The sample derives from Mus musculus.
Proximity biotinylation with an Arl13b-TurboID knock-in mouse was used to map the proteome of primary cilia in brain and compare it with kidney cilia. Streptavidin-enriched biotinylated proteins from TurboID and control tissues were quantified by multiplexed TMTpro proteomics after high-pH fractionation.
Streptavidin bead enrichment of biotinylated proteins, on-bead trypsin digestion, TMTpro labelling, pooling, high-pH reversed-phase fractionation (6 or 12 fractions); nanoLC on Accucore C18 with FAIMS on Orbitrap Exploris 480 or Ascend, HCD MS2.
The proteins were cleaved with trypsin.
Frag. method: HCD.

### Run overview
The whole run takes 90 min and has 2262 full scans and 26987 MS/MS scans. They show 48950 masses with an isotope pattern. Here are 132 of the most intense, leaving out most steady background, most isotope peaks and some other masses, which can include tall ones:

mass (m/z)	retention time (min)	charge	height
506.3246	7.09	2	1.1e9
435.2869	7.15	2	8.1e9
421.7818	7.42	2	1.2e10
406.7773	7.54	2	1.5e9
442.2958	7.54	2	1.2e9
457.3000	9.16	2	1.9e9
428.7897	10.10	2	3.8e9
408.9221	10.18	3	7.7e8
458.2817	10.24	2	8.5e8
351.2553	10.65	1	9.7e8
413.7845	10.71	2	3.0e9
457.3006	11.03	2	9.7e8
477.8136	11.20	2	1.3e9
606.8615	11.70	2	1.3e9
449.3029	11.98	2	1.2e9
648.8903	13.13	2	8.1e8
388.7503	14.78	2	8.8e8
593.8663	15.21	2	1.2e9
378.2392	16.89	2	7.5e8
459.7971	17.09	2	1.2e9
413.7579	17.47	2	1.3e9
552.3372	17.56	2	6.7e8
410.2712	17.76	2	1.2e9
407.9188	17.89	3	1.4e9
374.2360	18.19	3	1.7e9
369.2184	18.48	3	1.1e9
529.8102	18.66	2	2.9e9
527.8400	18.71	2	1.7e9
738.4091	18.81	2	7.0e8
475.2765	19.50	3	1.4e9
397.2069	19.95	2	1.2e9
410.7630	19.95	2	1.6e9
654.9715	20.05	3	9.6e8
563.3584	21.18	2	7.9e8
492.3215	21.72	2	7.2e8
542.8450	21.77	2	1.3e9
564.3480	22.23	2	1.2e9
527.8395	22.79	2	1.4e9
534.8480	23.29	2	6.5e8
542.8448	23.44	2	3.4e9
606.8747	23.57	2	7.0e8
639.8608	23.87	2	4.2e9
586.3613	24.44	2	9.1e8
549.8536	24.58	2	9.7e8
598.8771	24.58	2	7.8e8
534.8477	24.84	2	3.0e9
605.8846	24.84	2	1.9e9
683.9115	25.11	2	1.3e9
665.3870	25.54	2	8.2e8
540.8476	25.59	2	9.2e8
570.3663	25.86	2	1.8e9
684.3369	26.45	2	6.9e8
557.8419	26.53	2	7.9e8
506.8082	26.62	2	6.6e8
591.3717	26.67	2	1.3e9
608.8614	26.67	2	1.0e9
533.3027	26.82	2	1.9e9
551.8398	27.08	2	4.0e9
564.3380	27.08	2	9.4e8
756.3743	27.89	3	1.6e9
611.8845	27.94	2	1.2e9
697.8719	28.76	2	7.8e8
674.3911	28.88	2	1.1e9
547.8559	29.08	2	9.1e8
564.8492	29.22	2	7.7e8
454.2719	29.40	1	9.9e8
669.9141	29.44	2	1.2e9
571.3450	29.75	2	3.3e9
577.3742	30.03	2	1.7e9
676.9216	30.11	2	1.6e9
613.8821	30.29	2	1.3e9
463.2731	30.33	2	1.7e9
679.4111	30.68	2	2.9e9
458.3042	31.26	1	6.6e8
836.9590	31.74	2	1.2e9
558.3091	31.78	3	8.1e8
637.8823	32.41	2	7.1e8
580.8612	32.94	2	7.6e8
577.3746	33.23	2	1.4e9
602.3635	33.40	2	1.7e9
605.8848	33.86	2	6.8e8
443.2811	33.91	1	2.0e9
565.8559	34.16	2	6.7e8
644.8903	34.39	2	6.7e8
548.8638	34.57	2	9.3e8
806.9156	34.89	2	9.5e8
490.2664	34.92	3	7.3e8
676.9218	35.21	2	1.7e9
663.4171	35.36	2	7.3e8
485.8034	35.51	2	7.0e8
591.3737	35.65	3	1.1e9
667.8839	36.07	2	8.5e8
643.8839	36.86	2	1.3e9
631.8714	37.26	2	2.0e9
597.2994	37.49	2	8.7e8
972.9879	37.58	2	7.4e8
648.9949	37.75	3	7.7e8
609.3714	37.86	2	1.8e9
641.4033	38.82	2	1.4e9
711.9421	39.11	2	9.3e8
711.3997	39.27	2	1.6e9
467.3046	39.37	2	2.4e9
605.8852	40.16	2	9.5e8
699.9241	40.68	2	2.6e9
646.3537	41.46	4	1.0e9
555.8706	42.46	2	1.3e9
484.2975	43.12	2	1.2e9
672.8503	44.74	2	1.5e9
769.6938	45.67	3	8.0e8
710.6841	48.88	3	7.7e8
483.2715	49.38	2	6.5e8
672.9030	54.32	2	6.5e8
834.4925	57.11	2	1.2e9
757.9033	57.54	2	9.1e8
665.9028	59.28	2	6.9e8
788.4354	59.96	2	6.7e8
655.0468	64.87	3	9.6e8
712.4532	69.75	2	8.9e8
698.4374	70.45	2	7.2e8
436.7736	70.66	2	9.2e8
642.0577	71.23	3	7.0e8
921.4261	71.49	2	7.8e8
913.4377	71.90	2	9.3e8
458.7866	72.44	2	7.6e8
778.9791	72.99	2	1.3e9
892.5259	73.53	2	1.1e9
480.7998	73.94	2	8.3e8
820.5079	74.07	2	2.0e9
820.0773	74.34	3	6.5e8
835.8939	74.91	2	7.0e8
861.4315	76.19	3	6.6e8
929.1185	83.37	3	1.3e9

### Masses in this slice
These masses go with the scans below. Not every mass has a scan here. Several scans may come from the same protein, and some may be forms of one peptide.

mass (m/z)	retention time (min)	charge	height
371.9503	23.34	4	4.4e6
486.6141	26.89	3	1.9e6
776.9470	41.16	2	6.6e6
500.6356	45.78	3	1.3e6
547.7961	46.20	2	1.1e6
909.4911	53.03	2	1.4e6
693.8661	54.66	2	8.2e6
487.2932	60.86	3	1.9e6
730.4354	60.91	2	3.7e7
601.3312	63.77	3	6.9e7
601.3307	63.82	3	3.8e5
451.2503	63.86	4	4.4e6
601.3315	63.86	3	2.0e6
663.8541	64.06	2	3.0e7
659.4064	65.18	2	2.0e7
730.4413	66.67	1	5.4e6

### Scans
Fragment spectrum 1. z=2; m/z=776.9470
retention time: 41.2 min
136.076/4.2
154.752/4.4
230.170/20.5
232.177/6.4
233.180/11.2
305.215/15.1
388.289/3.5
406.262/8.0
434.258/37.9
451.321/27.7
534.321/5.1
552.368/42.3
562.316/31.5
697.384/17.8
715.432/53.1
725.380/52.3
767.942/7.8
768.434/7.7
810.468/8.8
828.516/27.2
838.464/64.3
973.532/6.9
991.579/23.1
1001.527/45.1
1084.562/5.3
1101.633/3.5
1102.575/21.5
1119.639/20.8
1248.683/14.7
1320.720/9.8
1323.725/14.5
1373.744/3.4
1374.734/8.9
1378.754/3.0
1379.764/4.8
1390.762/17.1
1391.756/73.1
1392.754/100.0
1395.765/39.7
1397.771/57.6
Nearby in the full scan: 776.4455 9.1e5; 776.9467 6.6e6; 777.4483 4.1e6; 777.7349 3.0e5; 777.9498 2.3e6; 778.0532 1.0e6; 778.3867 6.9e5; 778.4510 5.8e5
Fragment matches:
y(1) +K[TMTpro]: 451.32
y(2) +T: 552.37
y(3) +Y: 715.43
y(4) +L: 828.52
y(5) +Y: 991.58
y(6) +Q: 1119.64
b(1) +[TMTpro]-E: 434.26
b(2) +Q: 562.32
b(3) +Y: 725.38
b(4) +L: 838.46
b(5) +Y: 1001.53
b(6) +T: 1102.58
y(6)-H2O: 1101.63
b(6)-H2O: 1084.56
a(1): 406.26
a(2): 534.32
a(3): 697.38
a(4): 810.47
a(5): 973.53
prec-H2O++: 767.94
prec-NH3++: 768.43
Y immonium: 136.08
whole tag: 305.22
Sequences that fit:
#1 [TMTpro]-EQYLYTK[TMTpro], very strong

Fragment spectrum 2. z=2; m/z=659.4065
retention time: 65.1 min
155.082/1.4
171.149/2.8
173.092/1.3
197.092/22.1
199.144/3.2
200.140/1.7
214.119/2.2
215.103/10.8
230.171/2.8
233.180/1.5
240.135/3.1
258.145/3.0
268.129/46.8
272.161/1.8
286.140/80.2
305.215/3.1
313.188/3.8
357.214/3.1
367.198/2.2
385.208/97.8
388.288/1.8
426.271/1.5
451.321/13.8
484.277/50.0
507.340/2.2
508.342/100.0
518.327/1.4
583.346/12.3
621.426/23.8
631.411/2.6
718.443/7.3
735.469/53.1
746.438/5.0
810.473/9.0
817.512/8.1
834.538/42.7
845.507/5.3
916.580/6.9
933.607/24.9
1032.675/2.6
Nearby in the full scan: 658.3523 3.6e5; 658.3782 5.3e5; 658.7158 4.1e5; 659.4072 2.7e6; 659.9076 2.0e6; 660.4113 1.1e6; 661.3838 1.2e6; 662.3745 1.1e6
Fragment matches:
y(1) +K[TMTpro]: 451.32
y(2) +G: 508.34
y(3) +I: 621.43
y(4) +N: 735.47
y(5) +V: 834.54
y(6) +V: 933.61
y(7) +V: 1032.68
b(2) +[Acetyl]-AT: 215.10
b(3) +A: 286.14
b(4) +V: 385.21
b(5) +V: 484.28
b(6) +V: 583.35
b(8) +NI: 810.47
y(4)-NH3: 718.44
y(5)-NH3: 817.51
y(6)-NH3: 916.58
b(2)-H2O: 197.09
b(3)-H2O: 268.13
b(4)-H2O: 367.20
a(3): 258.15
a(4): 357.21
internal-TA-H2O: 155.08
internal-VV-CO: 171.15
internal-TA: 173.09
internal-VV: 199.14
internal-VN: 214.12
internal-TAV: 272.16
internal-VVN: 313.19
internal-VVNI: 426.27
whole tag: 305.22
Sequences that fit:
#1 [Acetyl]-ATAVVVNIGK[TMTpro], very strong

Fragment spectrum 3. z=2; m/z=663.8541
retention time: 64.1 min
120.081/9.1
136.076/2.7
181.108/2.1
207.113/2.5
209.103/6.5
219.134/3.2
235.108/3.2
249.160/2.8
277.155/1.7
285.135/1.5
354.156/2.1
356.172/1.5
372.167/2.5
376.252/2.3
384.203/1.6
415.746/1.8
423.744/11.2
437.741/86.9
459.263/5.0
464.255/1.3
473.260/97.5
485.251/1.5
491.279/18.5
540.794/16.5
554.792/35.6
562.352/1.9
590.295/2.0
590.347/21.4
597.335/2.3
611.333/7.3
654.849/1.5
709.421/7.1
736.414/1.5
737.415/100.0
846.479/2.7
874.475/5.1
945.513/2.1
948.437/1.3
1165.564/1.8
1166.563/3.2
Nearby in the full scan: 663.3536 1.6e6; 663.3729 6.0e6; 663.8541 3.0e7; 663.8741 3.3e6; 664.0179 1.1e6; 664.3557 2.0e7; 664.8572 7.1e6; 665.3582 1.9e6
Fragment matches:
y(2) +LS: 219.13
y(5) +HAY: 590.30
b(1) +[TMTpro]-A: 376.25
b(2) +D: 491.28
b(3) +V: 590.35
b(4) +F: 737.42
b(5) +H: 874.48
b(5)++: 437.74
b(6) +A: 945.51
b(6)++: 473.26
b(7)++ +Y: 554.79
b(8)++ +L: 611.33
b(6)-H2O++: 464.26
a(3): 562.35
a(4): 709.42
a(5): 846.48
prec-H2O++: 654.85
internal-HA-CO: 181.11
internal-AY-CO: 207.11
internal-HA: 209.10
internal-AY: 235.11
internal-YL-CO: 249.16
internal-YL: 277.16
internal-FH: 285.14
internal-FHA: 356.17
internal-HAY: 372.17
internal-VFH: 384.20
internal-HAYL: 485.25
F immonium: 120.08
Y immonium: 136.08
Sequences that fit:
#1 [TMTpro]-ADVFHAYLS, very strong

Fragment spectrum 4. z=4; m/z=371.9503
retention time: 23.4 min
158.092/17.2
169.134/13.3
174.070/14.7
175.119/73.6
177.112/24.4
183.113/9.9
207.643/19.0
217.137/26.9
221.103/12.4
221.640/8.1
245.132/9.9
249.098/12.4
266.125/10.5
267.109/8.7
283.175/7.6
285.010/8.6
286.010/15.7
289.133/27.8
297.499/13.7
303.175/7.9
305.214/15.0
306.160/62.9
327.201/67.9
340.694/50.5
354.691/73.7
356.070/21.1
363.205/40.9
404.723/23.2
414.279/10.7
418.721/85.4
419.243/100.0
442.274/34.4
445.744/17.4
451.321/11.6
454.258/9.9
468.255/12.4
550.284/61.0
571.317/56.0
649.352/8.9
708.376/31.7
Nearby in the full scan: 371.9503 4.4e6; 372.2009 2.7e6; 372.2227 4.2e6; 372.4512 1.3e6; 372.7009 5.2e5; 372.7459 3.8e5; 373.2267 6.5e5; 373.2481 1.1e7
Fragment matches:
y(1) +R: 175.12
y(2) +M: 306.16
y(3) +L: 419.24
y(4) +M: 550.28
y(5) +V: 649.35
b(1) +[TMTpro]-H: 442.27
b(1)++: 221.64
b(2) +E: 571.32
b(3) +H: 708.38
b(3)++: 354.69
b(4)++ +Q: 418.72
b(5)++ +V: 468.26
y(1)-NH3: 158.09
y(2)-NH3: 289.13
a(1): 414.28
internal-ML-CO: 217.14
internal-ML: 245.13
internal-EH-H2O: 249.10
internal-HQ: 266.13
internal-EH: 267.11
whole tag: 305.21
Sequences that fit:
#1 [TMTpro]-HEHQVMLMR, very strong

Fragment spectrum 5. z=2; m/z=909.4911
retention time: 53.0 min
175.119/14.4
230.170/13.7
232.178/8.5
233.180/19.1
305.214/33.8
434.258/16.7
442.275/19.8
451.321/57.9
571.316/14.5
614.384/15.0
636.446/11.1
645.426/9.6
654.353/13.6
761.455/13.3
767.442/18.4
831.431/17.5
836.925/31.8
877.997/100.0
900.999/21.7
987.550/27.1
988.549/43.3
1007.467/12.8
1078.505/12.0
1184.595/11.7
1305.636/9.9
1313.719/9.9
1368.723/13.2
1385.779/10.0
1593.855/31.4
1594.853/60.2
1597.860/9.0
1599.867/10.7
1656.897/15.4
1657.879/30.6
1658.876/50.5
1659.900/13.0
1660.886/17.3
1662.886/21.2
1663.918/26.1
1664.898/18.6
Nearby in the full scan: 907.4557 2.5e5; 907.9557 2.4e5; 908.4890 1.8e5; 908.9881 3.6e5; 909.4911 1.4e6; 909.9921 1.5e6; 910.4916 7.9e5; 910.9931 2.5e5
Fragment matches:
y(1) +K[TMTpro]: 451.32
y(2) +Y: 614.38
y(3) +F: 761.46
y(5) +PE: 987.55
b(1) +[TMTpro]-H: 442.28
b(2) +E: 571.32
b(4) +M[Oxidation]L: 831.43
b(3)-CH4SO: 654.35
b(4)-CH4SO: 767.44
whole tag: 305.21
Sequences that fit:
#1 [TMTpro]-HEM[Oxidation]LPEFYK[TMTpro], very strong

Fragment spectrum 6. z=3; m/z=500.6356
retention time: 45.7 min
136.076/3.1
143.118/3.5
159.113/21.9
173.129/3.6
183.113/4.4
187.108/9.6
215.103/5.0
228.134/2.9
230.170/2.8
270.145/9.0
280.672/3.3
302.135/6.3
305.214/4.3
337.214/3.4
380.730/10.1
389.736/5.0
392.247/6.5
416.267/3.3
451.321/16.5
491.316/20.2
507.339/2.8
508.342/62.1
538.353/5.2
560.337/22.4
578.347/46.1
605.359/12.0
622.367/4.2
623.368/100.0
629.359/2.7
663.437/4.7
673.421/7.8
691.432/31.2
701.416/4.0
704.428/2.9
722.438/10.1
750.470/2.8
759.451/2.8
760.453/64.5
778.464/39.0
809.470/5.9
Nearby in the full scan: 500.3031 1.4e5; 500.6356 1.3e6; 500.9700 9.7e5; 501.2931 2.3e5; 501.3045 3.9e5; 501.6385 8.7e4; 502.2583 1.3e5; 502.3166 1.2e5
Fragment matches:
y(1) +K[TMTpro]: 451.32
y(2) +G: 508.34
y(3) +D: 623.37
y(4) +V: 722.44
y(5) +S: 809.47
b(1) +[TMTpro]-S: 392.25
b(2) +V: 491.32
b(3) +S: 578.35
b(4) +L: 691.43
b(5) +S: 778.46
y(3)-H2O: 605.36
y(4)-H2O: 704.43
b(3)-H2O: 560.34
b(4)-H2O: 673.42
b(5)-H2O: 760.45
a(4): 663.44
a(5): 750.47
internal-VS-CO: 159.11
internal-VS: 187.11
internal-VD: 215.10
internal-SVD: 302.14
whole tag: 305.21
Sequences that fit:
#1 [TMTpro]-SVSLSVDGK[TMTpro], very strong

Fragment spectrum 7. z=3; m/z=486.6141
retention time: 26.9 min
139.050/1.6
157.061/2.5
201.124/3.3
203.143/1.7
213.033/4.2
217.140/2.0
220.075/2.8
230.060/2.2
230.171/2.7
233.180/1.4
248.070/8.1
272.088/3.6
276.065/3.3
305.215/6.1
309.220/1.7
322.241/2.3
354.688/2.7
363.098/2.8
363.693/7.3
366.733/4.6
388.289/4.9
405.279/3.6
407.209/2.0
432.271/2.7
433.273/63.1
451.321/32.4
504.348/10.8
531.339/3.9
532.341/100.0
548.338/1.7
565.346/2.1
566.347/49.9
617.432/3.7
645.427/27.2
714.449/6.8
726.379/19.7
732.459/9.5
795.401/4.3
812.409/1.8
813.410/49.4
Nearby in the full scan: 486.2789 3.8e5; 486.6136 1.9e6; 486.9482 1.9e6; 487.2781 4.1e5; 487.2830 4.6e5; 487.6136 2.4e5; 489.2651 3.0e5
Fragment matches:
y(1) +K[TMTpro]: 451.32
y(2) +D: 566.35
y(3) +C[Carbamidomethyl]: 726.38
y(3)++: 363.69
y(4) +S: 813.41
y(4)++: 407.21
b(1) +[TMTpro]-Q: 433.27
b(2) +V: 532.34
b(3) +I: 645.43
b(4) +S: 732.46
y(2)-H2O: 548.34
y(3)-H2O++: 354.69
y(4)-H2O: 795.40
b(4)-H2O: 714.45
a(1): 405.28
a(2): 504.35
a(3): 617.43
internal-IS: 201.12
internal-SC[Carbamidomethyl]-CO: 220.08
internal-SC[Carbamidomethyl]-H2O: 230.06
internal-SC[Carbamidomethyl]: 248.07
internal-C[Carbamidomethyl]D: 276.07
internal-SC[Carbamidomethyl]D: 363.10
whole tag: 305.22
Sequences that fit:
#1 [TMTpro]-QVISC[Carbamidomethyl]DK[TMTpro], very strong

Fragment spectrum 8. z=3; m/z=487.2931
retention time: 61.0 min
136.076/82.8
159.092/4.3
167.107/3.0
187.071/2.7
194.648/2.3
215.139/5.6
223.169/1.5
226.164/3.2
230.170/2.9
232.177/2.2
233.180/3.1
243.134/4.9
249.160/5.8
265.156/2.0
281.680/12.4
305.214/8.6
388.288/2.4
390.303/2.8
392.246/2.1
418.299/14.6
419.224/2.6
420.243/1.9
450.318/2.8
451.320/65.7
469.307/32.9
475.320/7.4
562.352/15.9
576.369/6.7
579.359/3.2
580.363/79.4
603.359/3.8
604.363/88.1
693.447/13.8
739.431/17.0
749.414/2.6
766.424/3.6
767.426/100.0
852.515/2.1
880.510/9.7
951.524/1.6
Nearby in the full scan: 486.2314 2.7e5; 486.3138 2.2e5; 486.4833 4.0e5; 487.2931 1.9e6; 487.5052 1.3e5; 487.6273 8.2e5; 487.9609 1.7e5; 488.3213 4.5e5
Fragment matches:
y(1) +K[TMTpro]: 451.32
y(1)++: 226.16
y(2) +E: 580.36
y(3) +L: 693.45
b(1) +[TMTpro]-I: 418.30
b(2) +G: 475.32
b(3) +E: 604.36
b(4) +Y: 767.43
b(5) +L: 880.51
y(2)-H2O: 562.35
y(2)-H2O++: 281.68
y(4)-NH3++: 420.24
b(4)-H2O: 749.41
a(1): 390.30
a(3): 576.37
a(4): 739.43
a(5): 852.52
internal-GE: 187.07
internal-LE-CO: 215.14
internal-LE: 243.13
Y immonium: 136.08
whole tag: 305.21
Sequences that fit:
#1 [TMTpro]-IGEYLEK[TMTpro], very strong

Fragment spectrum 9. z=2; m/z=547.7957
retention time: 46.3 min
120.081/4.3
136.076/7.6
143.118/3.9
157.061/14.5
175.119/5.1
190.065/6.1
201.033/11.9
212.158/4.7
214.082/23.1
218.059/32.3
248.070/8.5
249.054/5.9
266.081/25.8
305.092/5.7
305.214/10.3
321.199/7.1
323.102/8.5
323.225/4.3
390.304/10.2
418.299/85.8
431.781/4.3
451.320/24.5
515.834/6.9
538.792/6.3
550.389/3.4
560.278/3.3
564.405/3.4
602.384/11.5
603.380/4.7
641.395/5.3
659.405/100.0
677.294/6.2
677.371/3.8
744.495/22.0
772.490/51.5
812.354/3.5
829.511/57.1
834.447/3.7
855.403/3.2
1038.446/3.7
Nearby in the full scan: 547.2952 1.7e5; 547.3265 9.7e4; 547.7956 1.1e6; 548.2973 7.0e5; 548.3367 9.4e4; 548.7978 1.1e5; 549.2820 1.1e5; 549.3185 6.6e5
Fragment matches:
y(2) +C[Carbamidomethyl]S: 266.08
y(3) +G: 323.10
y(7): 677.29
b(1) +[TMTpro]-L: 418.30
b(3) +PS: 602.38
b(4) +G: 659.41
b(5) +I: 772.49
b(6) +G: 829.51
y(2)-H2O: 248.07
y(3)-H2O: 305.09
b(4)-H2O: 641.40
a(1): 390.30
a(5): 744.50
prec-H2O++: 538.79
internal-GC[Carbamidomethyl]-CO: 190.07
internal-GC[Carbamidomethyl]: 218.06
whole tag: 305.21
Sequences that fit:
#1 [TMTpro]-LPSGIGC[Carbamidomethyl]S, very strong

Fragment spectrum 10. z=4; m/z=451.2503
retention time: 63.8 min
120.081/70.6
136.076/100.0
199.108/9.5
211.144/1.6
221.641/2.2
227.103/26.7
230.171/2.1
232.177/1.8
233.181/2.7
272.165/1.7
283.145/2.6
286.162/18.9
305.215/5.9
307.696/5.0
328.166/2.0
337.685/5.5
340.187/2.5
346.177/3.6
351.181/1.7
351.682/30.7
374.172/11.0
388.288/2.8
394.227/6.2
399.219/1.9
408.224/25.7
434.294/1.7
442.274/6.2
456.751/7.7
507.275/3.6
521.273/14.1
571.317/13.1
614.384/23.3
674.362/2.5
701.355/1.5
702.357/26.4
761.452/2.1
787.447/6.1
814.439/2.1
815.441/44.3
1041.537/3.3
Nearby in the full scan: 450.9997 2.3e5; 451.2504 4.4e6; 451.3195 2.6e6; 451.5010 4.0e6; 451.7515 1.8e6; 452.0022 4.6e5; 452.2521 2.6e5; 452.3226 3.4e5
Against scan 5, this peptide measures about 16.00 Da lighter. The peaks in common include scan 5's b(1), b(2), y(2) and y(3). Moved by the same mass: that scan's b(4) to 815.44.
Fragment matches:
y(2) +YK[TMTpro]: 614.38
y(2)++: 307.70
y(3) +F: 761.45
b(1) +[TMTpro]-H: 442.27
b(1)++: 221.64
b(2) +E: 571.32
b(2)++: 286.16
b(3) +M: 702.36
b(3)++: 351.68
b(4) +L: 815.44
b(4)++: 408.22
b(5)++ +P: 456.75
b(6) +E: 1041.54
b(6)++: 521.27
y(1)-NH3: 434.29
b(4)-H2O++: 399.22
a(3): 674.36
a(4): 787.45
internal-PE-CO: 199.11
internal-LP: 211.14
internal-PE: 227.10
internal-LPE: 340.19
internal-PEF: 374.17
F immonium: 120.08
Y immonium: 136.08
whole tag: 305.22
Sequences that fit:
#1 [TMTpro]-HEMLPEFYK[TMTpro], very strong

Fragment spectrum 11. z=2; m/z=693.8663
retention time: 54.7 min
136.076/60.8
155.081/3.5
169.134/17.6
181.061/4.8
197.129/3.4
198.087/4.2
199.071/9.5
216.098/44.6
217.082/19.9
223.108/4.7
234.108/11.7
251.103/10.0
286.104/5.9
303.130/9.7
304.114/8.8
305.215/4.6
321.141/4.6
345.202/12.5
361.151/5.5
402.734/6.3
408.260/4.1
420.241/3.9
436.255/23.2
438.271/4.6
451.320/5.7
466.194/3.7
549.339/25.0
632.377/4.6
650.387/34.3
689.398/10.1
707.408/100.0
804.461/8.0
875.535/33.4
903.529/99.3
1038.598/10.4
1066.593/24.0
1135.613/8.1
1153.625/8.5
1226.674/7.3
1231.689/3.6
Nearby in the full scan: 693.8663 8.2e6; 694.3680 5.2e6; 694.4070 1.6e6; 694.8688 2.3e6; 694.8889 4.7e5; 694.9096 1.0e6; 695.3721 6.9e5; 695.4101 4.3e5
Fragment matches:
y(2) +QS: 234.11
y(3) +S: 321.14
b(1) +[TMTpro]-M: 436.26
b(2) +L: 549.34
b(3) +T: 650.39
b(4) +G: 707.41
b(5) +P: 804.46
b(6) +V: 903.53
b(7) +Y: 1066.59
b(8) +S: 1153.63
y(2)-H2O: 216.10
y(2)-NH3: 217.08
y(3)-H2O: 303.13
y(3)-NH3: 304.11
y(4)-H2O: 466.19
b(3)-H2O: 632.38
b(4)-H2O: 689.40
b(8)-H2O: 1135.61
a(1): 408.26
a(6): 875.54
a(7): 1038.60
internal-GP: 155.08
internal-PV-CO: 169.13
internal-PV: 197.13
internal-YS-CO: 223.11
internal-YS: 251.10
Y immonium: 136.08
whole tag: 305.22
Sequences that fit:
#1 [TMTpro]-MLTGPVYSQS, very strong

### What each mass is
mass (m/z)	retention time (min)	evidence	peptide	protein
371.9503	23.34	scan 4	[TMTpro]-HEHQVMLMR	Nono
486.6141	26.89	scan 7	[TMTpro]-QVISC[Carbamidomethyl]DK[TMTpro]	Diras1 (or a close relative)
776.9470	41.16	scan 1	[TMTpro]-EQYLYTK[TMTpro]	Afg3l2
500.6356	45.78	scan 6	[TMTpro]-SVSLSVDGK[TMTpro]	Diras1
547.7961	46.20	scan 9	[TMTpro]-LPSGIGC[Carbamidomethyl]S	Paics
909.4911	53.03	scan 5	[TMTpro]-HEM[Oxidation]LPEFYK[TMTpro]	Cand1
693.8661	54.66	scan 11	[TMTpro]-MLTGPVYSQS	Cand1
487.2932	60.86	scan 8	[TMTpro]-IGEYLEK[TMTpro]	Cand1
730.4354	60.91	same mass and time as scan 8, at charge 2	[TMTpro]-IGEYLEK[TMTpro]	Cand1
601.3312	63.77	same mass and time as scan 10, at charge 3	[TMTpro]-HEMLPEFYK[TMTpro]	Cand1
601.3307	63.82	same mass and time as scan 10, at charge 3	[TMTpro]-HEMLPEFYK[TMTpro]	Cand1
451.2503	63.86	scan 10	[TMTpro]-HEMLPEFYK[TMTpro]	Cand1
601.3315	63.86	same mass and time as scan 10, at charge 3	[TMTpro]-HEMLPEFYK[TMTpro]	Cand1
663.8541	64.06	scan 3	[TMTpro]-ADVFHAYLS	Cand1
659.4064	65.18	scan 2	[Acetyl]-ATAVVVNIGK[TMTpro]	Paics
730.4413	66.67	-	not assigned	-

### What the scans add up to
- Scans 2 and 9: 2 peptides of Bifunctional phosphoribosylaminoimidazole carboxylase/phosphoribosylaminoimidazole succinocarboxamide synthetase (Paics, Q9DCL9). These scans cover residues 2-11 and 368-375 of its 425 residues.
- Scans 3, 5, 8, 10 and 11: 4 peptides of Cullin-associated NEDD8-dissociated protein 1 (Cand1, Q6ZQ38). These scans cover residues 249-255, 365-373, 392-400 and 778-787 of its 1230 residues.
- Scans 6 and 7: 2 peptides of GTP-binding protein Di-Ras1 (Diras1, Q91Z61). These scans cover residues 46-52 and 172-180 of its 198 residues. 1 of the peptides could also come from a close relative.